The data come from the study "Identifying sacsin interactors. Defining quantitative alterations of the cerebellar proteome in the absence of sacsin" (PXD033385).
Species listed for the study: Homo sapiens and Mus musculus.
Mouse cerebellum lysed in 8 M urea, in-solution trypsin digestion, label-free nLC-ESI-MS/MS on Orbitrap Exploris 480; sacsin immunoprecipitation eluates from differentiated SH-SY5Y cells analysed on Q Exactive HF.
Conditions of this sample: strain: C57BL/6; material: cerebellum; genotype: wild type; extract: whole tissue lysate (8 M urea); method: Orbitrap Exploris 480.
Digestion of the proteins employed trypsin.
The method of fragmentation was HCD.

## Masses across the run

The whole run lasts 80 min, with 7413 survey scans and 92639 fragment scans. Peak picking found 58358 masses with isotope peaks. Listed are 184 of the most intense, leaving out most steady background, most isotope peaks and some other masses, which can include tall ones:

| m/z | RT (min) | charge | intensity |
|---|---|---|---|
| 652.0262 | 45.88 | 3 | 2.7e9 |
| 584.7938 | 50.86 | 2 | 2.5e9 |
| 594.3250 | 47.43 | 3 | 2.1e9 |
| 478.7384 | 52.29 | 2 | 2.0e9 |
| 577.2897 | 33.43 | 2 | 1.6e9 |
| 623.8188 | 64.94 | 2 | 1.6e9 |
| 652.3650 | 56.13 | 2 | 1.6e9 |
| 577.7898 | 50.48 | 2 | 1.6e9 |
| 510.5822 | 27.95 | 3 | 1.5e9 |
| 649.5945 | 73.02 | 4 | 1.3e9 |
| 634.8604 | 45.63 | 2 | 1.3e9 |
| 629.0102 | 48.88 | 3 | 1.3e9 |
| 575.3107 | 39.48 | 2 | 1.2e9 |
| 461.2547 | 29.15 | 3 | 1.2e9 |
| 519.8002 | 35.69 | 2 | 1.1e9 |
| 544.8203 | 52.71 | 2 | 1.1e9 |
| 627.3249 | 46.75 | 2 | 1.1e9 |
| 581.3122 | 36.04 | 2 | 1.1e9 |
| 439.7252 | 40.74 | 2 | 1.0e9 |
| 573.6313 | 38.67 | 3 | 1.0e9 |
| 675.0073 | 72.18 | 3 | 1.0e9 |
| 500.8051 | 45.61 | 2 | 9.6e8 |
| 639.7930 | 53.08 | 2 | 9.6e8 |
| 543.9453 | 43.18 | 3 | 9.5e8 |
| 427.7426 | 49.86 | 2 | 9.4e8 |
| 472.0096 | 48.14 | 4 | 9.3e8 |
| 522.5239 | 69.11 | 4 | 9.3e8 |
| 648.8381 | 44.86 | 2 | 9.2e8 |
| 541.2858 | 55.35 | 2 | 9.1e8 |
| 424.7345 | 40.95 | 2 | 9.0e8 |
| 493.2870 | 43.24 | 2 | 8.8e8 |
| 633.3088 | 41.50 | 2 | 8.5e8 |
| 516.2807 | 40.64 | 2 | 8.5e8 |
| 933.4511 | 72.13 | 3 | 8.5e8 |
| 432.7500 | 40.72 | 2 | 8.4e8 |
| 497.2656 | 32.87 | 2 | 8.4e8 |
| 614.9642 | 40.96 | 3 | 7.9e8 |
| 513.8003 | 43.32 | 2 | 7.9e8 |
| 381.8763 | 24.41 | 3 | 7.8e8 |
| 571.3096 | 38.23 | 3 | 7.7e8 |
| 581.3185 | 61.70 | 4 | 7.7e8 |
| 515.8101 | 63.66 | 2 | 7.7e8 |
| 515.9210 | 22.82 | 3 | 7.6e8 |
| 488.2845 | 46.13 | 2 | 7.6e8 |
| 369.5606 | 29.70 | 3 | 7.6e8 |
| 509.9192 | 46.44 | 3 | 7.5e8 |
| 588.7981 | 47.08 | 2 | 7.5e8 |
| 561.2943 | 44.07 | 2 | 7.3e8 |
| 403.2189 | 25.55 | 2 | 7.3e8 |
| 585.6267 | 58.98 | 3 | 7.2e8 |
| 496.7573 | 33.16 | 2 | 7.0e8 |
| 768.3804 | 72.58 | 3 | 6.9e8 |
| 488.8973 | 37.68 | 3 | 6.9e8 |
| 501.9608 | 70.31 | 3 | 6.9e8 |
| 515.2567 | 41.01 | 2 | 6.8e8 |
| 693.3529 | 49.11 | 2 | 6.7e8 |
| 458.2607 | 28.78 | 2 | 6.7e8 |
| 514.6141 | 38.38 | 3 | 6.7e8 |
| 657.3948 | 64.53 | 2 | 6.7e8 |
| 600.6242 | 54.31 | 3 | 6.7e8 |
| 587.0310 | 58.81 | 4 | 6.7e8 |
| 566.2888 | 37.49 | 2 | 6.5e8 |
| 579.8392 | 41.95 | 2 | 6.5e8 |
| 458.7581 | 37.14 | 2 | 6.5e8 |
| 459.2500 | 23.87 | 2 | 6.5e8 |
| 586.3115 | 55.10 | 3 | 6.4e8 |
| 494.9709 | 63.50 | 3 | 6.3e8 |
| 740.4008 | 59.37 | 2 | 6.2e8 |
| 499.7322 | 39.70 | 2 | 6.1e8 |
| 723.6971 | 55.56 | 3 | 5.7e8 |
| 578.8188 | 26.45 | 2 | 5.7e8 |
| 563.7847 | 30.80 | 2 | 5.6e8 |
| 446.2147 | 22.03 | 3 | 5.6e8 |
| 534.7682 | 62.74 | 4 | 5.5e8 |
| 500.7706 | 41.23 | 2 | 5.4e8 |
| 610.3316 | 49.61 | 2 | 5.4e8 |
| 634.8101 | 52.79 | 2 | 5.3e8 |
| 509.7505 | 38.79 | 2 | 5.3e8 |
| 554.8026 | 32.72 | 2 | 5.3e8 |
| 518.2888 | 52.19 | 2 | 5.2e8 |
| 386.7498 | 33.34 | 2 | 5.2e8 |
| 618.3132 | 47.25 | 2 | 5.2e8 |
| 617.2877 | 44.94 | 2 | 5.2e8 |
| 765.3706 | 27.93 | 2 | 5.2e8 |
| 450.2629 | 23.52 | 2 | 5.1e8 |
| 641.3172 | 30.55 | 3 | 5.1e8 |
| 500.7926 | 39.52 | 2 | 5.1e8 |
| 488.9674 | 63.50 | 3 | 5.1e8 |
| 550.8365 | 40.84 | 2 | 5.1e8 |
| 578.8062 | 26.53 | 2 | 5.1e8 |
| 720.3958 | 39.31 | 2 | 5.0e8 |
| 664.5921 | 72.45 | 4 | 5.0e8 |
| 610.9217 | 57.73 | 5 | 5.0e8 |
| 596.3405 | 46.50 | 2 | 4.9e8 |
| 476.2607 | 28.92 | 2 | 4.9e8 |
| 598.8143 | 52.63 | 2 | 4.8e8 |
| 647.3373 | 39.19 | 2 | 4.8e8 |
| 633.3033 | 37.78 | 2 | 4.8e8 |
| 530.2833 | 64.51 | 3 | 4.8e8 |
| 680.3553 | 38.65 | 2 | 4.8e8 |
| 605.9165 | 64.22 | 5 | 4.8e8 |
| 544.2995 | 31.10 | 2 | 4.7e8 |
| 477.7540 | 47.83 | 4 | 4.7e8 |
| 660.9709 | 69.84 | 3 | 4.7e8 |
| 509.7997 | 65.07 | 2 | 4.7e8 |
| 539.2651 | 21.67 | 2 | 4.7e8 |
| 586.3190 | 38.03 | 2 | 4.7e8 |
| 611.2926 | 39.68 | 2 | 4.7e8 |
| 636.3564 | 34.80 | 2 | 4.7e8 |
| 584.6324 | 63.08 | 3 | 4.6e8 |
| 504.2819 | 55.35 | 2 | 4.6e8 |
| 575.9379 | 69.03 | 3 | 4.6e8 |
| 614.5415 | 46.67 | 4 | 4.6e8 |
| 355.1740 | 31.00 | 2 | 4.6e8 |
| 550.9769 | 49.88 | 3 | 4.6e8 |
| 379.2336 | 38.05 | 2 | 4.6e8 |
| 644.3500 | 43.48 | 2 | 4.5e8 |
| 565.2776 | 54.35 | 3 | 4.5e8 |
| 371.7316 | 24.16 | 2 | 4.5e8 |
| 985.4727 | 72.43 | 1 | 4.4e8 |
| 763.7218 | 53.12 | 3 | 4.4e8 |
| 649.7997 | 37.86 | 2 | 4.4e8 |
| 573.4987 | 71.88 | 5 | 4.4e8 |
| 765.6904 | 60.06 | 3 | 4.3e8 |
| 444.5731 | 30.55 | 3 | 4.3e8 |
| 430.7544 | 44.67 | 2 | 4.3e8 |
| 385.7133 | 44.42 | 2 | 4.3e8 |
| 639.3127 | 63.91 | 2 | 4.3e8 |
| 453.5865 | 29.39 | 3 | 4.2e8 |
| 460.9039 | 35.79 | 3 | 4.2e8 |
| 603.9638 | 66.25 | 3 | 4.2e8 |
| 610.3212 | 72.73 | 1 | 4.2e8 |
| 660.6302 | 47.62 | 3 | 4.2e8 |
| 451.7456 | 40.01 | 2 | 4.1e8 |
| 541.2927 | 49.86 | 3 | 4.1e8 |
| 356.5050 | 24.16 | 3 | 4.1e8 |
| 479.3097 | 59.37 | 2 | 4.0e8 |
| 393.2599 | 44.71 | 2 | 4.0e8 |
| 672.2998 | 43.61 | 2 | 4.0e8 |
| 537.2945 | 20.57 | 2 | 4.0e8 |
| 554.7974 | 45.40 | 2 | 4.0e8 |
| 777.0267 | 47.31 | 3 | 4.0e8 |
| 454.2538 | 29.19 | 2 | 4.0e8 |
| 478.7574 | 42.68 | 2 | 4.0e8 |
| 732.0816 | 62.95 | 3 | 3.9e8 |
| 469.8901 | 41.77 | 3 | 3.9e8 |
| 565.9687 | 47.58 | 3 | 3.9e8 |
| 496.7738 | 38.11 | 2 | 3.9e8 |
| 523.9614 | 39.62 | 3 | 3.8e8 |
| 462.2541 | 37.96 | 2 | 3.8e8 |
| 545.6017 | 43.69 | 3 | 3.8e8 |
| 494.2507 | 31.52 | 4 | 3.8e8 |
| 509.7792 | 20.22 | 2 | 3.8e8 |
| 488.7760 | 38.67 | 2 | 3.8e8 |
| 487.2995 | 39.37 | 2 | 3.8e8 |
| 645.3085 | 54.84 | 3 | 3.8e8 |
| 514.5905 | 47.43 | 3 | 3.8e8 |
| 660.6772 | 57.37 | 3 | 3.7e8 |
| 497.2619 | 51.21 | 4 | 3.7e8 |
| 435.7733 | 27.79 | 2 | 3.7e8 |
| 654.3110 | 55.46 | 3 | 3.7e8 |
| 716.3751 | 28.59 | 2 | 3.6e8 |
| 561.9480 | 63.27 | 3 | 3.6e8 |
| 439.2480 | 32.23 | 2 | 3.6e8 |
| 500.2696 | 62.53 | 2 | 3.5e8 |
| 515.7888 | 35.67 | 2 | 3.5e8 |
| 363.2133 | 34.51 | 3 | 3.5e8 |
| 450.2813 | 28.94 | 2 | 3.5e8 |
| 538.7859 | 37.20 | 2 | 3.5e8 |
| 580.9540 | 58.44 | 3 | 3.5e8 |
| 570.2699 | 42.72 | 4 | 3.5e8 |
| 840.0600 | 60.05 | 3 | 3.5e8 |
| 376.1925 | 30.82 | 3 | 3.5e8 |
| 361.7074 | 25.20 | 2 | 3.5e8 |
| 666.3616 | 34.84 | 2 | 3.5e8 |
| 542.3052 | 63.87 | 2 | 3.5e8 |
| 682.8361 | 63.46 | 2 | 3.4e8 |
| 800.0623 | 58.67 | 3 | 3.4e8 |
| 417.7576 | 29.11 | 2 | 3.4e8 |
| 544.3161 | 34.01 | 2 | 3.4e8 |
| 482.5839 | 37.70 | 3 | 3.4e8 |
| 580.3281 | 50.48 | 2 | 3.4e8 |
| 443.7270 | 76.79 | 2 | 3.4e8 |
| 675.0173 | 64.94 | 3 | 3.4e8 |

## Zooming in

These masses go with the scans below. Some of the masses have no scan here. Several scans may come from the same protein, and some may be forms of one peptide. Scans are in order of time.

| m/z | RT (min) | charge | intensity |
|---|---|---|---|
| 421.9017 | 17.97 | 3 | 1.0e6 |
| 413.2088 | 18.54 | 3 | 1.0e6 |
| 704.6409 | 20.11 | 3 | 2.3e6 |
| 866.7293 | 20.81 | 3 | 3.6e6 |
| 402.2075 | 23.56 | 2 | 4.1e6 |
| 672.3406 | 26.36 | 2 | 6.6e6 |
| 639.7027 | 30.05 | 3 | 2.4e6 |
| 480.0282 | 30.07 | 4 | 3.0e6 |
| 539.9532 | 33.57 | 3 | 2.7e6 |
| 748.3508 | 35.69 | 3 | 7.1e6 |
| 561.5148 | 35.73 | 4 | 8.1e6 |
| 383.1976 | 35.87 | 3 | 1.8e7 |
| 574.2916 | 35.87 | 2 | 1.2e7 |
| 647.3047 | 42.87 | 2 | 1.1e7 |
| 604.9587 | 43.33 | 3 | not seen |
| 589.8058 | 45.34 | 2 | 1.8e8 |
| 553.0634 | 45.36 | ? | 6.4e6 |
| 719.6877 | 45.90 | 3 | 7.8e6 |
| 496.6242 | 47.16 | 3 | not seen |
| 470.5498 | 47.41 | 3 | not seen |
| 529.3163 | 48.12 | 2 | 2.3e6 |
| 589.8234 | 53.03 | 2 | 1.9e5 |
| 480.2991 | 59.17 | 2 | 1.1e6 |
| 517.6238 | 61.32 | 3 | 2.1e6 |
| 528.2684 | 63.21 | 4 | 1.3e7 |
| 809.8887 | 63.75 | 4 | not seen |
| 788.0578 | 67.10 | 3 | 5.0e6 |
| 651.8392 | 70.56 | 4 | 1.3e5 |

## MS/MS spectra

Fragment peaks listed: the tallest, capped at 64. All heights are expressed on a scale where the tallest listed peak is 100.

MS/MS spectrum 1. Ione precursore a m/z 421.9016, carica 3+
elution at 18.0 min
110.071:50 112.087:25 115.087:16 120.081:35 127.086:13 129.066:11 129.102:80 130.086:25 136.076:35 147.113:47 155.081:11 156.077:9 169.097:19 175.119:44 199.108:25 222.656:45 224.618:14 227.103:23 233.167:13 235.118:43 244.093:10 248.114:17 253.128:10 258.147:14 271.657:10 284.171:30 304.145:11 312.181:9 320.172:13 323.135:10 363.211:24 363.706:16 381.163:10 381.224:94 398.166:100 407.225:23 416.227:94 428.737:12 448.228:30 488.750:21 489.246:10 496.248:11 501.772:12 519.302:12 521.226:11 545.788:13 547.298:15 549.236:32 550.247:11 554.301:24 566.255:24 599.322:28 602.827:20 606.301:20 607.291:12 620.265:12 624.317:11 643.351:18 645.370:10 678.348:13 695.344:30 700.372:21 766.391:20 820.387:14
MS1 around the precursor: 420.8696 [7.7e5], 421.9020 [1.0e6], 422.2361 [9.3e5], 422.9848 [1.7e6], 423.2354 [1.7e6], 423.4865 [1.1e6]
Candidate peptides:
  RYQVTGDRLR [secure, 99%]
Source protein: m7GpppX diphosphatase (Dcps, Q9DAR7)
Peak annotations:
| m/z | ion |
|---|---|
| 112.09 | Imm-R-NH3 |
| 136.08 | Imm-Y |
| 175.12 | y1 |
| 222.66 | y3²⁺ |
| 224.62 | b3²⁺ |
| 258.15 | internal-VTG |
| 271.66 | y4-NH3²⁺ |
| 320.17 | b2 |
| 416.23 | precursor-NH3³⁺ |
| 448.23 | b3 |
| 488.75 | b8²⁺ |
| 519.30 | a4 |
| 545.79 | y9-NH3²⁺ |
| 547.30 | b4 |
| 554.30 | y9²⁺ |
| 599.32 | y5-NH3 |
| 700.37 | y6-NH3 |
| 820.39 | b7 |

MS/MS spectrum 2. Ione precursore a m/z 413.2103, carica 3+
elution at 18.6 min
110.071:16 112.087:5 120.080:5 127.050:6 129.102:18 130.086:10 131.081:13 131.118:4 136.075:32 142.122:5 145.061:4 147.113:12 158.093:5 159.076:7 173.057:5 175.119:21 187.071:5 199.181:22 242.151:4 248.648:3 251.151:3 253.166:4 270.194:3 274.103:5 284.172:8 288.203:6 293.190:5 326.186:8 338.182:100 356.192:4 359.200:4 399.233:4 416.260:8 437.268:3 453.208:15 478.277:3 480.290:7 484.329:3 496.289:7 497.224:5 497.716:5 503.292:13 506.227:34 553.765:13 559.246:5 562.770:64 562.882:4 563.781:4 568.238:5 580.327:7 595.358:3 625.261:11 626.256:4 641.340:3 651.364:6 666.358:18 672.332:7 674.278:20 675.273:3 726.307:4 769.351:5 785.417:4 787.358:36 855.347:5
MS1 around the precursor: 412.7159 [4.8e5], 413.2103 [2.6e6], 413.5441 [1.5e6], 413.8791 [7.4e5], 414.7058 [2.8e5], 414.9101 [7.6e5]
Candidate peptides:
  LIRETGDDYR [secure, 99%]
Source protein: m7GpppX diphosphatase (Dcps, Q9DAR7)
Peak annotations:
| m/z | ion |
|---|---|
| 112.09 | Imm-R-NH3 |
| 131.08 | internal-TG-CO |
| 136.08 | Imm-Y |
| 145.06 | internal-GD-CO |
| 158.09 | y1-NH3 |
| 159.08 | internal-TG |
| 173.06 | internal-GD |
| 175.12 | y1 |
| 199.18 | a2 |
| 270.19 | internal-IR |
| 274.10 | internal-TGD |
| 338.18 | y2 |
| 399.23 | internal-IRE |
| 453.21 | y3 |
| 497.22 | y8-H2O²⁺ |
| 497.72 | y8-NH3²⁺ |
| 506.23 | y8²⁺ |
| 553.77 | y9-H2O²⁺ |
| 562.77 | y9²⁺ |
| 568.24 | y4 |
| 595.36 | b5-H2O |
| 625.26 | y5 |
| 726.31 | y6 |
| 785.42 | b7 |
| 855.35 | y7 |

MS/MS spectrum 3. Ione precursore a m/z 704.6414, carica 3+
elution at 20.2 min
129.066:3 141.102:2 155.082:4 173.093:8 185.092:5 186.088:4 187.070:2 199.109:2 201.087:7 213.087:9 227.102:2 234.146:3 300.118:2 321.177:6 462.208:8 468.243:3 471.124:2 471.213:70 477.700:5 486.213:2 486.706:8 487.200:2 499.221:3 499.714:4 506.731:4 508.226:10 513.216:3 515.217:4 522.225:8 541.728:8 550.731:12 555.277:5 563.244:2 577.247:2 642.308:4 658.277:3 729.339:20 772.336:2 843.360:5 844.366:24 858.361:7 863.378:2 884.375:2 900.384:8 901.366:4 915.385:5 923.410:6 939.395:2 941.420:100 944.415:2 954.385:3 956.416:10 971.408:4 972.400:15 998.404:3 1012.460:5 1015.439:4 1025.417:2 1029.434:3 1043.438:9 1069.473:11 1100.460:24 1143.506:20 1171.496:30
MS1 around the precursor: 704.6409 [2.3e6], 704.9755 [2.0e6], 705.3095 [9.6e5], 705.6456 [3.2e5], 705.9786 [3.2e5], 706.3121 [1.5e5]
Candidate peptides:
  AEGEREGEGGAGAPDSSSFSSK [secure, 99%]
Source protein: Microtubule-associated protein 1A (Map1a, Q9QYR6)
Peak annotations:
| m/z | ion |
|---|---|
| 129.07 | internal-GA |
| 173.09 | a2 |
| 185.09 | internal-PD-CO |
| 186.09 | internal-GGA |
| 187.07 | internal-EG |
| 201.09 | b2 |
| 213.09 | internal-PD |
| 234.15 | y2 |
| 300.12 | internal-PDS |
| 321.18 | y3 |
| 462.21 | y9-H2O²⁺ |
| 468.24 | y4 |
| 471.21 | y9²⁺ |
| 477.70 | b10-H2O²⁺ |
| 486.71 | b10²⁺ |
| 506.73 | y10²⁺ |
| 513.22 | b11-H2O²⁺ |
| 522.23 | b11²⁺ |
| 541.73 | b12-H2O²⁺ |
| 550.73 | b12²⁺ |
| 555.28 | y5 |
| 577.25 | b13-H2O²⁺ |
| 642.31 | y6 |
| 729.34 | y7 |
| 844.37 | y8 |
| 858.36 | b8 |
| 863.38 | y18²⁺ |
| 915.39 | b9 |
| 923.41 | y9-H2O |
| 941.42 | y9 |
| 954.39 | b10-H2O |
| 956.42 | y20²⁺ |
| 972.40 | b10 |
| 1012.46 | y10 |
| 1015.44 | a11 |
| 1025.42 | b11-H2O |
| 1043.44 | b11 |
| 1069.47 | y11 |
| 1100.46 | b12 |
| 1143.51 | a13 |
| 1171.50 | b13 |

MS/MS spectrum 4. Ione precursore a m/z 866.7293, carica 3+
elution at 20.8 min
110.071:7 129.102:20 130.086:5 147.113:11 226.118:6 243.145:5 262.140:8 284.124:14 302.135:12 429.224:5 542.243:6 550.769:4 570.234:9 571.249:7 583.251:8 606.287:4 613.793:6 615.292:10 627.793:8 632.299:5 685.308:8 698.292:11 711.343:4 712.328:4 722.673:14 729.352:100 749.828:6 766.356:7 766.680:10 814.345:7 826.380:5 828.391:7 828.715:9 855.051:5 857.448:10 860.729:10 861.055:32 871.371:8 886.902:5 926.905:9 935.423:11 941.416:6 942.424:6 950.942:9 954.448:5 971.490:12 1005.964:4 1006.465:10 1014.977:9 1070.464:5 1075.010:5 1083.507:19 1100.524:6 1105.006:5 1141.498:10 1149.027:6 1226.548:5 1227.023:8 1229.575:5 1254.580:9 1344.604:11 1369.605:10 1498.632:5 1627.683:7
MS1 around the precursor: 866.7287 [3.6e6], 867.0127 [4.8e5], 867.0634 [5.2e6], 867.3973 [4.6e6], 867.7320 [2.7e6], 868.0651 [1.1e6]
Candidate peptides:
  DSVMHQKDEALDEENKPGGQQDK [secure, 99%]
Source protein: Microtubule-associated protein 1A (Map1a, Q9QYR6)
Peak annotations:
| m/z | ion |
|---|---|
| 110.07 | Imm-H |
| 129.10 | y1-H2O |
| 130.09 | y1-NH3 |
| 147.11 | y1 |
| 243.15 | internal-NK |
| 262.14 | y2 |
| 284.12 | b3-H2O |
| 302.14 | b3 |
| 429.22 | y8²⁺ |
| 542.24 | a5 |
| 550.77 | y10²⁺ |
| 570.23 | b5 |
| 571.25 | b10²⁺ |
| 583.25 | internal-PGGQQD |
| 606.29 | y11-H2O²⁺ |
| 615.29 | y11²⁺ |
| 627.79 | b11²⁺ |
| 632.30 | y6 |
| 685.31 | b12²⁺ |
| 698.29 | b6 |
| 711.34 | y7-H2O |
| 712.33 | y7-NH3 |
| 729.35 | y7 |
| 749.83 | b13²⁺ |
| 766.36 | y20³⁺ |
| 814.35 | b14²⁺ |
| 826.38 | b7 |
| 828.39 | y22³⁺ |
| 857.45 | y8 |
| 860.73 | precursor-H2O³⁺ |
| 861.06 | precursor-NH3³⁺ |
| 871.37 | b15²⁺ |
| 886.90 | y16²⁺ |
| 926.91 | b16-NH3²⁺ |
| 935.42 | b16²⁺ |
| 941.42 | b8 |
| 942.42 | b8+i |
| 950.94 | y17²⁺ |
| 971.49 | y9 |
| 1005.96 | y18-H2O²⁺ |
| 1006.47 | y18-NH3²⁺ |
| 1014.98 | y18²⁺ |
| 1070.46 | b9 |
| 1083.51 | y19²⁺ |
| 1100.52 | y10 |
| 1105.01 | b20²⁺ |
| 1141.50 | b10 |
| 1149.03 | y20²⁺ |
| 1226.55 | b22²⁺ |
| 1229.58 | y11 |
| 1254.58 | b11 |
| 1344.60 | y12 |
| 1369.61 | b12 |
| 1627.68 | b14 |

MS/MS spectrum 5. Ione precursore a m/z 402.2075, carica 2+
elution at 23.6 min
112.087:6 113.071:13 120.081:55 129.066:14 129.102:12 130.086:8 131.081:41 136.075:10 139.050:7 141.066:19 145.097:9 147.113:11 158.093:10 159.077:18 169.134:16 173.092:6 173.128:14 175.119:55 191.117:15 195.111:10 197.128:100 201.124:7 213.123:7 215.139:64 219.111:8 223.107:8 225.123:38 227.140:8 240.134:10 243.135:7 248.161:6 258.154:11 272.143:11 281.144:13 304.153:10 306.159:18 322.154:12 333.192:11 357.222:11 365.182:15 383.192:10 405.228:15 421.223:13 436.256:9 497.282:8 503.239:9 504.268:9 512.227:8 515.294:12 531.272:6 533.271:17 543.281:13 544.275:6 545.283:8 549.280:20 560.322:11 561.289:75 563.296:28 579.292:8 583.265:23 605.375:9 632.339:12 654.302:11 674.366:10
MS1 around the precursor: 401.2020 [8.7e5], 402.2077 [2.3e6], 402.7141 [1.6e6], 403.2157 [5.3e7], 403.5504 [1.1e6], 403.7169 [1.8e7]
Candidate peptides:
  ELGT(-18.01)VM(+15.99)R [probable, 90%]
Source protein: Calmodulin-1 (Calm1, P0DP26) (or a close relative)
Peak annotations:
| m/z | ion |
|---|---|
| 112.09 | Imm-R-NH3 |
| 158.09 | y1-NH3 |
| 175.12 | y1 |
| 215.14 | a2 |
| 225.12 | b2-H2O |
| 240.13 | internal-GT(-18.01)V |
| 243.14 | b2 |
| 258.15 | y2-CH4SO |
| 272.14 | y5-H2O²⁺ |
| 281.14 | y5²⁺ |
| 322.15 | y2 |
| 357.22 | y3-CH4SO |
| 365.18 | b4-H2O |
| 383.19 | b4 |
| 421.22 | y3 |
| 497.28 | y5-CH4SO |
| 504.27 | y4 |
| 543.28 | y5-H2O |
| 561.29 | y5 |
| 674.37 | y6 |

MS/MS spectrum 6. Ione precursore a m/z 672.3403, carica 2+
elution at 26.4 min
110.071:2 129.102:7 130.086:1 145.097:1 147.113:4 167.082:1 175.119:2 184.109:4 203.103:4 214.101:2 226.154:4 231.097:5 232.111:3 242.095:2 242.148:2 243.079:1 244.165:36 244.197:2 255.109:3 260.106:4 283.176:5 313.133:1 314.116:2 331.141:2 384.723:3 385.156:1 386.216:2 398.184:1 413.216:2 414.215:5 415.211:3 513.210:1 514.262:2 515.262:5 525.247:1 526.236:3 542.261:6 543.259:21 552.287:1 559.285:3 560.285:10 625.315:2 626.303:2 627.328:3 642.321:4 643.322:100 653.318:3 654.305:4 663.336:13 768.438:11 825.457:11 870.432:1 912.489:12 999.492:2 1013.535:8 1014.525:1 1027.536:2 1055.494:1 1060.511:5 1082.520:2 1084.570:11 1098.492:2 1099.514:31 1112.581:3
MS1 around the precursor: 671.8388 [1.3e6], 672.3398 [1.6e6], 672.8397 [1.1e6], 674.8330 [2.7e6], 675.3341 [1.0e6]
Candidate peptides:
  QMATSGPPTAGGLR [probable, 90%]
Source protein: Small VCP/p97-interacting protein (Svip, Q3UZP4)
Peak annotations:
| m/z | ion |
|---|---|
| 175.12 | y1 |
| 232.11 | a2 |
| 242.10 | b2-H2O |
| 243.08 | b2-NH3 |
| 260.11 | b2 |
| 313.13 | b3-H2O |
| 314.12 | b3-NH3 |
| 331.14 | b3 |
| 384.72 | y8²⁺ |
| 663.34 | precursor-H2O²⁺ |
| 768.44 | y8 |
| 825.46 | y9 |
| 912.49 | y10 |
| 1013.54 | y11 |
| 1084.57 | y12 |

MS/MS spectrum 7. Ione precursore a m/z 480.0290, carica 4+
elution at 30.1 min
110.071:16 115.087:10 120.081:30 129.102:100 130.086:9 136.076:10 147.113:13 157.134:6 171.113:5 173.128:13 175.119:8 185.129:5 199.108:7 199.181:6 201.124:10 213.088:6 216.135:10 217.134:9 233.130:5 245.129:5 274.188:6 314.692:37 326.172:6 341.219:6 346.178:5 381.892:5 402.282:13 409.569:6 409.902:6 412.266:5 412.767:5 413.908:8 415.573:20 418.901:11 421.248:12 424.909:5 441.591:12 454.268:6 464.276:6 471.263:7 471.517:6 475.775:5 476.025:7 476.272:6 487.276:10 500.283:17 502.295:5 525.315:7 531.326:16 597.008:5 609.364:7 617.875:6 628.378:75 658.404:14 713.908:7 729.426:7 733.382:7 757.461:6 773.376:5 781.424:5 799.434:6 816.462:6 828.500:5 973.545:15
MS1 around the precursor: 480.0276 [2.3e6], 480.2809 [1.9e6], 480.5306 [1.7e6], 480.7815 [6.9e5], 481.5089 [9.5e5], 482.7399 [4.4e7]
Candidate peptides:
  KFSKPDLKPFTPEVRK [secure, 99%]
Source protein: Microtubule-associated protein 1A (Map1a, Q9QYR6)
Peak annotations:
| m/z | ion |
|---|---|
| 120.08 | Imm-F |
| 129.10 | y1-H2O |
| 130.09 | y1-NH3 |
| 147.11 | y1 |
| 314.69 | y5²⁺ |
| 326.17 | internal-PDL |
| 346.18 | b3-NH3 |
| 402.28 | y3 |
| 454.27 | internal-KPDL |
| 475.78 | precursor-NH3⁴⁺ |
| 476.03 | precursor-NH3⁴⁺+i |
| 476.27 | y12³⁺ |
| 487.28 | y8²⁺ |
| 531.33 | y4 |
| 597.01 | y15³⁺ |
| 628.38 | y5 |
| 713.91 | y12²⁺ |
| 729.43 | y6 |
| 799.43 | b7-NH3 |
| 816.46 | b7 |
| 973.55 | y8 |

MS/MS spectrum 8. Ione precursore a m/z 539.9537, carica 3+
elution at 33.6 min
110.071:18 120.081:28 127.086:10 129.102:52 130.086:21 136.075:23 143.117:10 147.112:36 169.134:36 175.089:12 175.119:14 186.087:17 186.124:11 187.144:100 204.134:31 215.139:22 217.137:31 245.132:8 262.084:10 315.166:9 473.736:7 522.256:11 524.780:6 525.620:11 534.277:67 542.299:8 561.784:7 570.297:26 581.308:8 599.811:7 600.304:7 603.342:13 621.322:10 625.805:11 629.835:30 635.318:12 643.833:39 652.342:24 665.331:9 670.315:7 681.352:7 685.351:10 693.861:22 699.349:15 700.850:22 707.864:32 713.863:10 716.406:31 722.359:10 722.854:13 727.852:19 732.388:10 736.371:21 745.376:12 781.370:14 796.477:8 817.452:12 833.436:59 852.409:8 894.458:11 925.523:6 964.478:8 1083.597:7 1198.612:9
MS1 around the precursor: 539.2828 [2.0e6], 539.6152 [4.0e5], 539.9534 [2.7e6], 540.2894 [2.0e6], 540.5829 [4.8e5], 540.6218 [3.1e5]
Candidate peptides: no peptide assigned

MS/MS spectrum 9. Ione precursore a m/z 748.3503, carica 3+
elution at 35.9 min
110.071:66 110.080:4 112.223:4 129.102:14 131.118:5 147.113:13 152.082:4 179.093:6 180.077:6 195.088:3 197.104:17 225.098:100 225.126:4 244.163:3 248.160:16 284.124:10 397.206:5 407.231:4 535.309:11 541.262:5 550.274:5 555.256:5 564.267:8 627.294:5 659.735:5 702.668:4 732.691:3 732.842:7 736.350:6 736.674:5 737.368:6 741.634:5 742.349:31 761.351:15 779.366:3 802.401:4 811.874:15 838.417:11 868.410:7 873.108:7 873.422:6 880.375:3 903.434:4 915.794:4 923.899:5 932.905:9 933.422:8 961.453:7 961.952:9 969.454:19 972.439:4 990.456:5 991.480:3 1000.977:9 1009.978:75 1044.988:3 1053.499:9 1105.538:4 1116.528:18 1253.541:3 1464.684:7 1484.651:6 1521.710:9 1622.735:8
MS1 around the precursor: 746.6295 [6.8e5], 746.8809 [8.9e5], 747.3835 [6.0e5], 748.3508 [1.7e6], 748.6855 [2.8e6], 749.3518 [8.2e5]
Candidate peptides:
  HSPGEITGPGGHFMTSDSSLTK [secure, 99%]
Source protein: Microtubule-associated protein 1A (Map1a, Q9QYR6)
Peak annotations:
| m/z | ion |
|---|---|
| 110.07 | Imm-H |
| 129.10 | y1-H2O |
| 147.11 | y1 |
| 195.09 | internal-GH |
| 197.10 | a2 |
| 225.10 | b2 |
| 248.16 | y2 |
| 284.12 | internal-PGE |
| 397.21 | internal-PGEI |
| 535.31 | y5 |
| 555.26 | b12-H2O²⁺ |
| 564.27 | b12²⁺ |
| 627.29 | y11²⁺ |
| 702.67 | y21³⁺ |
| 732.84 | y14²⁺ |
| 737.37 | y7 |
| 742.35 | precursor-H2O³⁺ |
| 761.35 | y15²⁺ |
| 779.37 | b8 |
| 811.87 | y16²⁺ |
| 838.42 | y8 |
| 868.41 | y17²⁺ |
| 932.91 | b19-H2O²⁺ |
| 961.45 | y19²⁺ |
| 961.95 | y19²⁺+i |
| 969.45 | y9 |
| 990.46 | b11 |
| 1000.98 | y20-H2O²⁺ |
| 1009.98 | y20²⁺ |
| 1044.99 | y21-NH3²⁺ |
| 1053.50 | y21²⁺ |
| 1116.53 | y10 |
| 1464.68 | y14 |
| 1521.71 | y15 |
| 1622.74 | y16 |

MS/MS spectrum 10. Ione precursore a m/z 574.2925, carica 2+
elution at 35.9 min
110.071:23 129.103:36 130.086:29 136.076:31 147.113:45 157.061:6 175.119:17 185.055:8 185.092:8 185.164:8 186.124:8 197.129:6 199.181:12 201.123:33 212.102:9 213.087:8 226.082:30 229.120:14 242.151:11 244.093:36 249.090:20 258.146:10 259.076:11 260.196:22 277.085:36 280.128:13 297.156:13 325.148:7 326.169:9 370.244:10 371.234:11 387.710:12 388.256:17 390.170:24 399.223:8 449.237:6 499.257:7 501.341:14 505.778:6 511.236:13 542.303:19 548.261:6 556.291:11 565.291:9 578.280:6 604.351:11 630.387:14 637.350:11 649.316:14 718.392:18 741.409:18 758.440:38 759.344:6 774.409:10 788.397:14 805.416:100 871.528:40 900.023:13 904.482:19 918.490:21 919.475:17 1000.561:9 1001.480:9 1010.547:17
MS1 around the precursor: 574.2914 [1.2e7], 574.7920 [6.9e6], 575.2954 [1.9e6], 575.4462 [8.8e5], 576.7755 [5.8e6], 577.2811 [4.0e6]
Candidate peptides:
  ENVSNCIQLK [secure, 99%]
Source protein: Malignant T-cell-amplified sequence 1 (Mcts1, Q9DB27)
Peak annotations:
| m/z | ion |
|---|---|
| 129.10 | y1-H2O |
| 130.09 | y1-NH3 |
| 147.11 | y1 |
| 226.08 | b2-H2O |
| 244.09 | b2 |
| 260.20 | y2 |
| 325.15 | b3-H2O |
| 370.24 | y3-H2O |
| 371.23 | y3-NH3 |
| 388.26 | y3 |
| 501.34 | y4 |
| 565.29 | precursor-H2O²⁺ |
| 604.35 | y5 |
| 718.39 | y6 |
| 788.40 | y7-NH3 |
| 805.42 | y7 |
| 904.48 | y8 |
| 1001.48 | b9 |

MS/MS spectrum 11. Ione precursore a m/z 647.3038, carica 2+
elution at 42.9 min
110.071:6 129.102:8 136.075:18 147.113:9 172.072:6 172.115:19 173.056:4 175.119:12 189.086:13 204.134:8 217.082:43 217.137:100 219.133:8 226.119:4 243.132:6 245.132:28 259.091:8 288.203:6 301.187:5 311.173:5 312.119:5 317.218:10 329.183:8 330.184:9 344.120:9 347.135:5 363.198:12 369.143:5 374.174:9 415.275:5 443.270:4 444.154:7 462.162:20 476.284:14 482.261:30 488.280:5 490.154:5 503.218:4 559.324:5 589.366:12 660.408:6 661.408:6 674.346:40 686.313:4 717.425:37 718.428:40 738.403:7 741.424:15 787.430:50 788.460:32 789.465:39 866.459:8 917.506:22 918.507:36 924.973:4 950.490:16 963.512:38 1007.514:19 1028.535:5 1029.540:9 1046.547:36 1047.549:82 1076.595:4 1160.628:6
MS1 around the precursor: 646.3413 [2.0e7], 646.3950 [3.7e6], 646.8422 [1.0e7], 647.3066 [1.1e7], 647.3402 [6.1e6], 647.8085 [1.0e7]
Candidate peptides:
  DGNGYIS(+27.99)AAELR [probable, 90%]
Source protein: Calmodulin-1 (Calm1, P0DP26)
Peak annotations:
| m/z | ion |
|---|---|
| 136.08 | Imm-Y |
| 173.06 | b2 |
| 175.12 | y1 |
| 288.20 | y2 |
| 344.12 | b4 |
| 488.28 | y4 |
| 490.15 | b5-NH3 |
| 559.32 | y5 |
| 674.35 | y6 |
| 787.43 | y7 |
| 950.49 | y8 |
| 1007.51 | y9 |

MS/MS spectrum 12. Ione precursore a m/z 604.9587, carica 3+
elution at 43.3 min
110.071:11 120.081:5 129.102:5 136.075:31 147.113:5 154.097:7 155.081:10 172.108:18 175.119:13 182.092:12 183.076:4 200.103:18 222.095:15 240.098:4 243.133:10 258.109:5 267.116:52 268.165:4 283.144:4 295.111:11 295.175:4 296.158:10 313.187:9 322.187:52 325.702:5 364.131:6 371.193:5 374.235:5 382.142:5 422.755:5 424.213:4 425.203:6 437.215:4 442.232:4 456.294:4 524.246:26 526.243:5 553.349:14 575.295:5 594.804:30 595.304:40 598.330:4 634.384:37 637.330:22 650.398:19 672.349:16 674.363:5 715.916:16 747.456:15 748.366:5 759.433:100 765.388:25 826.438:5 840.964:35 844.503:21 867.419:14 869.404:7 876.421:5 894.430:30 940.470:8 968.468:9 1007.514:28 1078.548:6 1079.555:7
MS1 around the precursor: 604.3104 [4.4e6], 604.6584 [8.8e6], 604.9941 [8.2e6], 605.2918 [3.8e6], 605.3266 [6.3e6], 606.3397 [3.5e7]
Candidate peptides:
  YFMHAYNTISGHMLK [uncertain, 60%]
  anything else [uncertain, 40%]
Source protein: Disks large-associated protein 4 (Dlgap4, B1AZP2), if the peptide is right
Peak annotations:
| m/z | ion |
|---|---|
| 110.07 | Imm-H |
| 120.08 | Imm-F |
| 129.10 | y1-H2O |
| 136.08 | Imm-Y |
| 147.11 | y1 |
| 283.14 | a2 |
| 672.35 | y6 |
Looks chimeric with: QALEQISDFR (2+, m/z 603.81): y1 175.12, b2 200.10, b3 313.19, y2 322.19, y3 437.22, b4 442.23, y4 524.25, y5 637.33, y6 765.39, y7 894.43, y8 1007.51, y9 1078.55

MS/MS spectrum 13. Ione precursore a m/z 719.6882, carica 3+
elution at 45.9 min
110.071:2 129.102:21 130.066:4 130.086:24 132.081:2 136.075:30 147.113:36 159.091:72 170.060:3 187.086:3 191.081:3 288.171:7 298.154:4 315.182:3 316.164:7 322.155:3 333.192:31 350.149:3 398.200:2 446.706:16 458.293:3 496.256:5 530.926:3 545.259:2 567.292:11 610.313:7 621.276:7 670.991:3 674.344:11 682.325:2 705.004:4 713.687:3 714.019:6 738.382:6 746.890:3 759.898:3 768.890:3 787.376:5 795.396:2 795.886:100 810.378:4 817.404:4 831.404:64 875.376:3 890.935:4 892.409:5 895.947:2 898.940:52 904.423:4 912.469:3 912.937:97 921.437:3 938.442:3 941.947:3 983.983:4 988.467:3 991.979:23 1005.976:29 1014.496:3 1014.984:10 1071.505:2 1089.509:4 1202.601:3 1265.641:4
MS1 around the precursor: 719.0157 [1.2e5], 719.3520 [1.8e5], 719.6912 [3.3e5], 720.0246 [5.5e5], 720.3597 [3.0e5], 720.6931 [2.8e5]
Candidate peptides:
  YWRDRDITLQQDAYWK [secure, 99%]
Source protein: Microtubule-associated protein 1A (Map1a, Q9QYR6)
Peak annotations:
| m/z | ion |
|---|---|
| 129.10 | y1-H2O |
| 130.09 | y1-NH3 |
| 136.08 | Imm-Y |
| 147.11 | y1 |
| 159.09 | Imm-W |
| 315.18 | y2-H2O |
| 316.16 | y2-NH3 |
| 322.16 | a2 |
| 333.19 | y2 |
| 350.15 | b2 |
| 446.71 | b6²⁺ |
| 496.26 | y3 |
| 545.26 | b8-NH3²⁺ |
| 567.29 | y4 |
| 610.31 | b9²⁺ |
| 621.28 | b4 |
| 674.34 | b10²⁺ |
| 682.33 | y5 |
| 713.69 | precursor-H2O³⁺ |
| 714.02 | precursor-NH3³⁺ |
| 768.89 | y12²⁺ |
| 787.38 | b12-NH3²⁺ |
| 795.89 | b12²⁺ |
| 810.38 | y6 |
| 817.40 | y13-H2O²⁺ |
| 831.40 | b13²⁺ |
| 875.38 | b6-NH3 |
| 892.41 | b6 |
| 895.95 | y14-NH3²⁺ |
| 904.42 | b14-NH3²⁺ |
| 912.94 | b14²⁺ |
| 938.44 | y7 |
| 988.47 | b7-NH3 |
| 1005.98 | b15²⁺ |
| 1089.51 | b8-NH3 |
| 1202.60 | b9-NH3 |
| 1265.64 | y10 |

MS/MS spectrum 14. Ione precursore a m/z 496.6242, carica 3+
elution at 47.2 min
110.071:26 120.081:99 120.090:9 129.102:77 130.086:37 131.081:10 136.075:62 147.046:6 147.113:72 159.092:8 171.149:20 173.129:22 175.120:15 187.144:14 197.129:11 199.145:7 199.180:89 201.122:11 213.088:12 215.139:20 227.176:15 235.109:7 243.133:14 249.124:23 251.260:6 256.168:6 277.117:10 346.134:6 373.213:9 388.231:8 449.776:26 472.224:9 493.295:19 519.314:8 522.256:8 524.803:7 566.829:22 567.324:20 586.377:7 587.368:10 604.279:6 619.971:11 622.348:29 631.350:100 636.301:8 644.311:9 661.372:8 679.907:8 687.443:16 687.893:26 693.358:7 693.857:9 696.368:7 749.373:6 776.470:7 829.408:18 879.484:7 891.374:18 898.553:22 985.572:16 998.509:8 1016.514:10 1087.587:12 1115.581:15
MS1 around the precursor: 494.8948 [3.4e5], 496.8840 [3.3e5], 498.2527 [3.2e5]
Candidate peptides:
  LIEFSPLRATNVK [secure, 99%]
Source protein: N-acetylgalactosamine kinase (Galk2, Q68FH4)
Peak annotations:
| m/z | ion |
|---|---|
| 120.08 | Imm-F |
| 129.10 | y1-H2O |
| 130.09 | y1-NH3 |
| 147.11 | y1 |
| 199.18 | a2 |
| 215.14 | internal-IE-CO |
| 227.18 | b2 |
| 235.11 | internal-FS |
| 243.13 | internal-IE |
| 249.12 | internal-EF-CO |
| 277.12 | internal-EF |
| 449.78 | y8²⁺ |
| 493.30 | y9²⁺ |
| 566.83 | y10²⁺ |
| 622.35 | y11-H2O²⁺ |
| 631.35 | y11²⁺ |
| 687.89 | y12²⁺ |
| 898.55 | y8 |
| 985.57 | y9 |

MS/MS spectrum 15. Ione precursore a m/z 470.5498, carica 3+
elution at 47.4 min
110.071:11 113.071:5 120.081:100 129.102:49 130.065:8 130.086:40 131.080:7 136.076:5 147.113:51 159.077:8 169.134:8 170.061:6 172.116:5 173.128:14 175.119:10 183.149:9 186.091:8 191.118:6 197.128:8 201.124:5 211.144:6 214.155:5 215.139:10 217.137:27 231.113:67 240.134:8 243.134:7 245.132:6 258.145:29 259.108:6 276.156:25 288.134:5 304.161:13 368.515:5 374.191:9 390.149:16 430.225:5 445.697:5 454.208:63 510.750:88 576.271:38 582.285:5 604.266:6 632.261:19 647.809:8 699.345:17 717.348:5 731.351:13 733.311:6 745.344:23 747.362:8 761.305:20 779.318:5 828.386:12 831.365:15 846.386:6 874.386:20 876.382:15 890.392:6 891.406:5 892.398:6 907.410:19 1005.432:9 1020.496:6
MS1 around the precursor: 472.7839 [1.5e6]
Candidate peptides:
  (-18.01)-EFMLC(+57.02)RWEEK [favoured, 75%]
  anything else [outside chance, 25%]
Source protein: NADH dehydrogenase [ubiquinone] 1 alpha subcomplex subunit 8 (Ndufa8, Q9DCJ5), if the peptide is right
Peak annotations:
| m/z | ion |
|---|---|
| 120.08 | Imm-F |
| 129.10 | y1-H2O |
| 130.09 | y1-NH3 |
| 147.11 | y1 |
| 217.14 | internal-ML-CO |
| 231.11 | a2 |
| 245.13 | internal-ML |
| 258.15 | y2-H2O |
| 259.11 | b2 |
| 276.16 | y2 |
| 374.19 | y5²⁺ |
| 390.15 | b3 |
| 430.23 | internal-LC(+57.02)R |
| 445.70 | y6-NH3²⁺ |
| 454.21 | y6²⁺ |
| 510.75 | y7²⁺ |
| 576.27 | y8²⁺ |
| 632.26 | b9²⁺ |
| 890.39 | y6-NH3 |
| 907.41 | y6 |
| 1005.43 | b7 |
| 1020.50 | y7 |

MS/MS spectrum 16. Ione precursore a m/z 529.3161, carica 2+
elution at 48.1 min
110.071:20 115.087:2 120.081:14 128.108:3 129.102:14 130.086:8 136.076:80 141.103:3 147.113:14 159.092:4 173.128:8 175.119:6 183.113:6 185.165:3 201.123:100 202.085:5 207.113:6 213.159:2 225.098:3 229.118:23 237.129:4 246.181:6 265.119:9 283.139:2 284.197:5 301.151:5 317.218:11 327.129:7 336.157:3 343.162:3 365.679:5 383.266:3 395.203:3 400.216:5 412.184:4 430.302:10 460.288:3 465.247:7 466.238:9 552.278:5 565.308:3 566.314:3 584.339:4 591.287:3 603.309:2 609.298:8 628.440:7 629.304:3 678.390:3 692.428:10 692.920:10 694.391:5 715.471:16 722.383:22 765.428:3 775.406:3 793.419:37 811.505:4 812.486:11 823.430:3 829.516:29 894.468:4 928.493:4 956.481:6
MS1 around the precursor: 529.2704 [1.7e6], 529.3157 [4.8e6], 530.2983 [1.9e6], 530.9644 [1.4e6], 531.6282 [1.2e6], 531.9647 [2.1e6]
Candidate peptides:
  DLNSVVIAVK [secure, 99%]
Source protein: Phosphofurin acidic cluster sorting protein 1 (Pacs1, Q8K212)
Peak annotations:
| m/z | ion |
|---|---|
| 129.10 | y1-H2O |
| 130.09 | y1-NH3 |
| 147.11 | y1 |
| 201.12 | a2 |
| 229.12 | b2 |
| 246.18 | y2 |
| 283.14 | internal-NSV-H2O |
| 284.20 | internal-VIA |
| 301.15 | internal-NSV |
| 317.22 | y3 |
| 343.16 | b3 |
| 383.27 | internal-VVIA |
| 400.22 | internal-NSVV |
| 412.18 | b4-H2O |
| 430.30 | y4 |
| 628.44 | y6 |
| 715.47 | y7 |
| 811.51 | y8-H2O |
| 812.49 | y8-NH3 |
| 829.52 | y8 |

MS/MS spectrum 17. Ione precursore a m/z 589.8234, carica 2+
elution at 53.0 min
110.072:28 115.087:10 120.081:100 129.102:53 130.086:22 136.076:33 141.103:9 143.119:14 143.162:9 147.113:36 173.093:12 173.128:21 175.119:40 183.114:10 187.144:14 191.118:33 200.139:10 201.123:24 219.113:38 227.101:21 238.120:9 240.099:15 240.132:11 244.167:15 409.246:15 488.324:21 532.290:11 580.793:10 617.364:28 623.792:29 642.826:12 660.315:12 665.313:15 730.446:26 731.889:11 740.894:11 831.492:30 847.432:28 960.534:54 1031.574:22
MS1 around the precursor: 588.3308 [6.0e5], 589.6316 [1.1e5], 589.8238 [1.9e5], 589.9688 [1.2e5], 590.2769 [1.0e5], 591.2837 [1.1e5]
Candidate peptides:
  FAETIETVLR [secure, 99%]
Source protein: Autophagy-related protein 2 homolog B (Atg2b, Q80XK6)
Peak annotations:
| m/z | ion |
|---|---|
| 120.08 | Imm-F |
| 173.13 | internal-TV-CO |
| 175.12 | y1 |
| 183.11 | internal-TV-H2O |
| 191.12 | a2 |
| 201.12 | internal-TV |
| 219.11 | b2 |
| 488.32 | y4 |
| 617.36 | y5 |
| 730.45 | y6 |
| 831.49 | y7 |
| 960.53 | y8 |
| 1031.57 | y9 |

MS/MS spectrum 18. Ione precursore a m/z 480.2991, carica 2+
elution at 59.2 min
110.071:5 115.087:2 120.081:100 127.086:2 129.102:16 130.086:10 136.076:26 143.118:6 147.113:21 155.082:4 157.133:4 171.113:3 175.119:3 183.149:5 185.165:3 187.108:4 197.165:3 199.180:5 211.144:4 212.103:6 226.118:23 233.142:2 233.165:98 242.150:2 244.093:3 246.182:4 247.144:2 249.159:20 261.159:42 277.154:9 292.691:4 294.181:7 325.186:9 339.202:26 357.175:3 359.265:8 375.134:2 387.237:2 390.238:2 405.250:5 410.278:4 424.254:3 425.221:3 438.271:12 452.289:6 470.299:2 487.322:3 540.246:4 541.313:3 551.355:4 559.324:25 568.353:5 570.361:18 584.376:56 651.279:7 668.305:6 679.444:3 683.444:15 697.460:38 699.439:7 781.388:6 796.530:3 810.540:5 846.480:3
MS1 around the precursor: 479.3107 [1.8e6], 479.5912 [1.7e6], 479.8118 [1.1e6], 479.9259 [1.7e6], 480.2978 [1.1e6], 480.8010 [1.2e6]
Candidate peptides:
  YLLPLVNK [favoured, 75%]
  anything else [outside chance, 25%]
Source protein: Ester hydrolase C11orf54 homolog (Q91V76), if the peptide is right
Peak annotations:
| m/z | ion |
|---|---|
| 129.10 | y1-H2O |
| 130.09 | y1-NH3 |
| 136.08 | Imm-Y |
| 147.11 | y1 |
| 249.16 | a2 |
| 277.15 | b2 |
| 390.24 | b3 |
| 424.25 | internal-PLVN |
| 570.36 | y5 |
| 683.44 | y6 |
| 699.44 | b6 |
| 796.53 | y7 |

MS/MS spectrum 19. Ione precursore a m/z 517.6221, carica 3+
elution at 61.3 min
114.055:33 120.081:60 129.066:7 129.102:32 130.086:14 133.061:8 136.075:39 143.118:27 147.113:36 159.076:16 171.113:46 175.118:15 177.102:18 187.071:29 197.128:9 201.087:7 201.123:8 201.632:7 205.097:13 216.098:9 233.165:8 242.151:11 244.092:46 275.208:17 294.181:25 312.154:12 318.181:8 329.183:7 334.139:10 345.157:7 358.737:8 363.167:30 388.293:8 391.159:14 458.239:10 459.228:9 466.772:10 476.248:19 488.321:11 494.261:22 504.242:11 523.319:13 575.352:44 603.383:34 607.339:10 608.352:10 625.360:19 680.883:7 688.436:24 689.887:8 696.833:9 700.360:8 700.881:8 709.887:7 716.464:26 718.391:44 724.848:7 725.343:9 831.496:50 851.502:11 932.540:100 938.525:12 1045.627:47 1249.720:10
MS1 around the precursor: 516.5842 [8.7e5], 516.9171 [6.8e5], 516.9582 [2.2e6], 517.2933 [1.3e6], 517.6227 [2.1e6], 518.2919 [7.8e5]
Candidate peptides:
  VAAVGSQSYLSSILR [secure, 99%]
Source protein: Phosphofurin acidic cluster sorting protein 1 (Pacs1, Q8K212)
Peak annotations:
| m/z | ion |
|---|---|
| 136.08 | Imm-Y |
| 143.12 | a2 |
| 171.11 | b2 |
| 175.12 | y1 |
| 242.15 | b3 |
| 488.32 | y4 |
| 575.35 | y5 |
| 688.44 | y6 |
| 700.36 | b8 |
| 851.50 | y7 |
| 938.53 | y8 |

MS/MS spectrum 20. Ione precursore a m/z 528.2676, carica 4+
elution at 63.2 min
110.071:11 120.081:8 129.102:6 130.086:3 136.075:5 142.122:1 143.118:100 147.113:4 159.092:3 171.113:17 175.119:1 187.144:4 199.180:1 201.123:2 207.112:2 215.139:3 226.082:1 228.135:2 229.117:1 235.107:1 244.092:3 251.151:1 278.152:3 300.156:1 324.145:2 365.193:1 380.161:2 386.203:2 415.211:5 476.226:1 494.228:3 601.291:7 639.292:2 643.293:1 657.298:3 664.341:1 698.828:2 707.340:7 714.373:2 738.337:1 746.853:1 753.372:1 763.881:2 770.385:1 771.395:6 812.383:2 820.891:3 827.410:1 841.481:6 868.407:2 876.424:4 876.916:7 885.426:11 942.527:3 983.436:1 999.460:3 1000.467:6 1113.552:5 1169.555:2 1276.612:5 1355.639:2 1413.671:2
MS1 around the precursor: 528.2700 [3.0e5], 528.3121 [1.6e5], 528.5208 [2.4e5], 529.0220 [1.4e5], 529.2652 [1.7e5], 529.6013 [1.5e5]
Candidate peptides:
  GIGIENIHYLNDGLWHMK [secure, 99%]
Source protein: Malignant T-cell-amplified sequence 1 (Mcts1, Q9DB27) (or a close relative)
Peak annotations:
| m/z | ion |
|---|---|
| 110.07 | Imm-H |
| 129.10 | y1-H2O |
| 130.09 | y1-NH3 |
| 136.08 | Imm-Y |
| 143.12 | a2 |
| 147.11 | y1 |
| 159.09 | Imm-W |
| 171.11 | b2 |
| 226.08 | internal-EN-H2O |
| 228.14 | b3 |
| 244.09 | internal-EN |
| 251.15 | internal-IH |
| 278.15 | y2 |
| 300.16 | internal-GIE |
| 324.15 | internal-WH |
| 365.19 | internal-NIH |
| 386.20 | y6²⁺ |
| 415.21 | y3 |
| 601.29 | y4 |
| 698.83 | y11-NH3²⁺ |
| 707.34 | y11²⁺ |
| 714.37 | y5 |
| 763.88 | y12²⁺ |
| 771.40 | y6 |
| 812.38 | y13-NH3²⁺ |
| 868.41 | y7-H2O |
| 876.42 | y14-H2O²⁺ |
| 876.92 | y14-NH3²⁺ |
| 885.43 | y14²⁺ |
| 983.44 | y8-NH3 |
| 1000.47 | y8 |
| 1113.55 | y9 |
| 1276.61 | y10 |
| 1413.67 | y11 |

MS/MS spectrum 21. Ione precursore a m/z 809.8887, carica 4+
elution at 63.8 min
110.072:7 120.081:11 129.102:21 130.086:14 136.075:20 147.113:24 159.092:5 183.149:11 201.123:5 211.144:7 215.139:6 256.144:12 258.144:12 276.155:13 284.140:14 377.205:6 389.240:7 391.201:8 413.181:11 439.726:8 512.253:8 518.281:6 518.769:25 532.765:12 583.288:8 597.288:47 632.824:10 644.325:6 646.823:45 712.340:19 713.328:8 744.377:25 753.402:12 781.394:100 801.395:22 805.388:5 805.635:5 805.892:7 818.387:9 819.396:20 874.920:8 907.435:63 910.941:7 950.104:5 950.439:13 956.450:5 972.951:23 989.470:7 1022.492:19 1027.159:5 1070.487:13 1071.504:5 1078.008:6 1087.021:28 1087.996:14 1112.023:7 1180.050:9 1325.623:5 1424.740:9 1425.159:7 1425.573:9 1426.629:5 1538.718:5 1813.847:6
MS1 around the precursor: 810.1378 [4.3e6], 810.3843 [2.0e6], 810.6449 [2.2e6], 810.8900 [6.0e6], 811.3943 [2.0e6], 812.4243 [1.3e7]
Candidate peptides:
  GTISREHPWEVMPDLYFYRDPEEIEK [secure, 99%]
Source protein: Small ribosomal subunit protein uS2 (Rpsa, P14206) (or a close relative)
Peak annotations:
| m/z | ion |
|---|---|
| 110.07 | Imm-H |
| 120.08 | Imm-F |
| 129.10 | y1-H2O |
| 130.09 | y1-NH3 |
| 136.08 | Imm-Y |
| 147.11 | y1 |
| 159.09 | Imm-W |
| 201.12 | internal-IS |
| 215.14 | internal-TI |
| 256.14 | internal-PW-CO |
| 258.14 | y2-H2O |
| 276.16 | y2 |
| 284.14 | internal-PW |
| 389.24 | y3 |
| 391.20 | b7²⁺ |
| 413.18 | internal-PWE |
| 439.73 | b8²⁺ |
| 512.25 | internal-PWEV |
| 518.28 | y4 |
| 532.77 | b9²⁺ |
| 597.29 | b10²⁺ |
| 644.33 | b6 |
| 646.82 | b11²⁺ |
| 712.34 | b12²⁺ |
| 744.38 | y6 |
| 753.40 | a7 |
| 781.39 | b7 |
| 801.40 | y12²⁺ |
| 805.39 | precursor-H2O⁴⁺ |
| 805.64 | precursor-NH3⁴⁺ |
| 805.89 | precursor-NH3⁴⁺+i |
| 818.39 | b14²⁺ |
| 819.40 | y19³⁺ |
| 874.92 | b15²⁺ |
| 907.44 | y14²⁺ |
| 950.10 | b23³⁺ |
| 950.44 | b23³⁺+i |
| 956.45 | b16²⁺ |
| 972.95 | y15²⁺ |
| 1022.49 | y16²⁺ |
| 1078.01 | y17-H2O²⁺ |
| 1087.02 | y17²⁺ |
| 1180.05 | y18²⁺ |
| 1325.62 | y10 |
| 1813.85 | y14 |

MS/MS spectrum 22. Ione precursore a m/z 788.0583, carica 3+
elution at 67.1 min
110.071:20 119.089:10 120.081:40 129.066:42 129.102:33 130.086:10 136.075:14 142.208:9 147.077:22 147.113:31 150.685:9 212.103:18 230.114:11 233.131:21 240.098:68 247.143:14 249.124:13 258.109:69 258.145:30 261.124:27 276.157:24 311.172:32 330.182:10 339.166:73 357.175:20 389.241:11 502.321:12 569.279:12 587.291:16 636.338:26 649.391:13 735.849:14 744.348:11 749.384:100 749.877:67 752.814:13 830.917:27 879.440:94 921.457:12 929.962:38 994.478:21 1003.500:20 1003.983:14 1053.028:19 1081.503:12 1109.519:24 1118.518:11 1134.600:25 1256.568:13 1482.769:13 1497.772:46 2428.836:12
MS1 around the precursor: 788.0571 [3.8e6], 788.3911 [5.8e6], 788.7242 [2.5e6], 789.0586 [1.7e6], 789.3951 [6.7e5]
Candidate peptides:
  EQVFTPYPEHQELDFLIEK [secure, 99%]
Source protein: FAST kinase domain-containing protein 4 (Tbrg4, Q91YM4)
Peak annotations:
| m/z | ion |
|---|---|
| 110.07 | Imm-H |
| 120.08 | Imm-F |
| 129.10 | y1-H2O |
| 130.09 | y1-NH3 |
| 136.08 | Imm-Y |
| 147.11 | y1 |
| 230.11 | a2 |
| 233.13 | internal-PY-CO |
| 240.10 | b2-H2O |
| 247.14 | internal-VF |
| 249.12 | internal-FT |
| 258.11 | b2 |
| 258.15 | y2-H2O |
| 261.12 | internal-PY |
| 276.16 | y2 |
| 339.17 | b3-H2O |
| 357.18 | b3 |
| 389.24 | y3 |
| 502.32 | y4 |
| 587.29 | b5-H2O |
| 636.34 | y10²⁺ |
| 649.39 | y5 |
| 749.38 | y12²⁺ |
| 830.92 | y13²⁺ |
| 879.44 | y14²⁺ |
| 921.46 | y15-NH3²⁺ |
| 929.96 | y15²⁺ |
| 1003.50 | y16²⁺ |
| 1053.03 | y17²⁺ |
| 1134.60 | y9 |
| 1497.77 | y12 |

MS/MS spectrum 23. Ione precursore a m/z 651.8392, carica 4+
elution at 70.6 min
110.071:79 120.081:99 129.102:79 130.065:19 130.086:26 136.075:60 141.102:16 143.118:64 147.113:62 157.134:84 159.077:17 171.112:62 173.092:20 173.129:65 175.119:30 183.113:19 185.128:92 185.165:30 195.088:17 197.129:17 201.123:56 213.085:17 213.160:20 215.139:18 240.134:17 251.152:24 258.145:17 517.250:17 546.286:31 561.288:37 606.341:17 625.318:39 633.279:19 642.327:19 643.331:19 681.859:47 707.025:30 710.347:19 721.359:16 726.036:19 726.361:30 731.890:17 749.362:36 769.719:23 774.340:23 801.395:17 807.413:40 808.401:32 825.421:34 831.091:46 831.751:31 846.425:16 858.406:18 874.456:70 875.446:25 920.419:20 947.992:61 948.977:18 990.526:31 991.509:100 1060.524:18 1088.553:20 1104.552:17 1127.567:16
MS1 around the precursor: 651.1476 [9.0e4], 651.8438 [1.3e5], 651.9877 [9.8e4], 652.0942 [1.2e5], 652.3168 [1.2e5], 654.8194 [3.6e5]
Candidate peptides:
  IALMGHSFGGATVLQALSEDQRFR [secure, 99%]
Source protein: Platelet-activating factor acetylhydrolase (Pla2g7, Q60963)
Peak annotations:
| m/z | ion |
|---|---|
| 110.07 | Imm-H |
| 120.08 | Imm-F |
| 157.13 | a2 |
| 173.09 | internal-AT |
| 173.13 | internal-TV-CO |
| 175.12 | y1 |
| 183.11 | internal-TV-H2O |
| 185.13 | b2 |
| 185.17 | internal-VL-CO |
| 195.09 | internal-GH |
| 201.12 | internal-TV |
| 213.16 | internal-VL |
| 561.29 | y9²⁺ |
| 606.34 | y4 |
| 625.32 | y10²⁺ |
| 681.86 | y11²⁺ |
| 707.03 | y19³⁺ |
| 726.04 | y20³⁺ |
| 769.72 | y21³⁺ |
| 807.41 | y22³⁺ |
| 831.09 | y23³⁺ |
| 874.46 | y16²⁺ |
| 920.42 | y7-NH3 |
| 947.99 | y17²⁺ |
| 991.51 | y18²⁺ |
| 1088.55 | y20²⁺ |
| 1104.55 | y9-NH3 |

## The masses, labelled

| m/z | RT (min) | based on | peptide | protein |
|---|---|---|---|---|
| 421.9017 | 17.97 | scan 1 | RYQVTGDRLR | Dcps |
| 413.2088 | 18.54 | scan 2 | LIRETGDDYR | Dcps |
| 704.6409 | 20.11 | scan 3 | AEGEREGEGGAGAPDSSSFSSK | Map1a |
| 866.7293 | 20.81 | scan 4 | DSVMHQKDEALDEENKPGGQQDK | Map1a |
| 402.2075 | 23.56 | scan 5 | ELGT(-18.01)VM(+15.99)R | Calm1 (or a close relative) |
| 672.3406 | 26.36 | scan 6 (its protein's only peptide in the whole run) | QMATSGPPTAGGLR | Svip (rests on one peptide) |
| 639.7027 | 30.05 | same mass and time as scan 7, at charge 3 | KFSKPDLKPFTPEVRK | Map1a |
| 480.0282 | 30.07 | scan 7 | KFSKPDLKPFTPEVRK | Map1a |
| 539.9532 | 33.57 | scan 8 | unknown | - |
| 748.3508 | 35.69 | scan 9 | HSPGEITGPGGHFMTSDSSLTK | Map1a |
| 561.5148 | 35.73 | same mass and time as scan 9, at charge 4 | HSPGEITGPGGHFMTSDSSLTK | Map1a |
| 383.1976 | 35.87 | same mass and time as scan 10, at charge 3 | ENVSNCIQLK | Mcts1 |
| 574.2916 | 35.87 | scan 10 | ENVSNCIQLK | Mcts1 |
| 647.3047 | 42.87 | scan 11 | DGNGYIS(+27.99)AAELR | Calm1 |
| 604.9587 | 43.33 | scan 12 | YFMHAYNTISGHMLK (uncertain) | Dlgap4, if the peptide is right |
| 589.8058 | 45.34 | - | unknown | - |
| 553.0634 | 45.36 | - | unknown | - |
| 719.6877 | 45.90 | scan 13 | YWRDRDITLQQDAYWK | Map1a |
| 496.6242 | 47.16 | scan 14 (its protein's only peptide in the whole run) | LIEFSPLRATNVK | Galk2 (rests on one peptide) |
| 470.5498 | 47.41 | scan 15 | (-18.01)-EFMLC(+57.02)RWEEK (uncertain) | Ndufa8, if the peptide is right |
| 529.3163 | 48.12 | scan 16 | DLNSVVIAVK | Pacs1 |
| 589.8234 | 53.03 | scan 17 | FAETIETVLR | Atg2b |
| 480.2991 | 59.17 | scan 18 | YLLPLVNK (uncertain) | Ester hydrolase C11orf54 homolog (Q91V76), if the peptide is right |
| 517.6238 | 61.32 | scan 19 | VAAVGSQSYLSSILR | Pacs1 |
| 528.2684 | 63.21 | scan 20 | GIGIENIHYLNDGLWHMK | Mcts1 (or a close relative) |
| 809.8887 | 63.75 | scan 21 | GTISREHPWEVMPDLYFYRDPEEIEK | Rpsa (or a close relative) |
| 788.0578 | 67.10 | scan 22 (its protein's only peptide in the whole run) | EQVFTPYPEHQELDFLIEK | Tbrg4 (rests on one peptide) |
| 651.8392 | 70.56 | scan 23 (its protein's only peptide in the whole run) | IALMGHSFGGATVLQALSEDQRFR | Pla2g7 (rests on one peptide) |

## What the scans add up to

- Scans 1 and 2: 2 peptides of m7GpppX diphosphatase (Dcps, Q9DAR7). These scans cover residues 149-158 and 254-263 of its 338 residues.
- Scans 3, 4, 7, 9 and 13: 5 peptides of Microtubule-associated protein 1A (Map1a, Q9QYR6). These scans cover residues 458-473, 1288-1309, 1369-1391, 1655-1670 and 1883-1904 of its 2776 residues.
- Scans 5 and 11: 2 peptides of Calmodulin-1 (Calm1, P0DP26). These scans cover residues 32-38 and 96-107 of its 149 residues. 1 of the peptides could also come from a close relative.
- Scans 10 and 20: 2 peptides of Malignant T-cell-amplified sequence 1 (Mcts1, Q9DB27). These scans cover residues 9-18 and 161-178 of its 181 residues. 1 of the peptides could also come from a close relative.
- Scans 16 and 19: 2 peptides of Phosphofurin acidic cluster sorting protein 1 (Pacs1, Q8K212). These scans cover residues 135-144 and 624-638 of its 961 residues.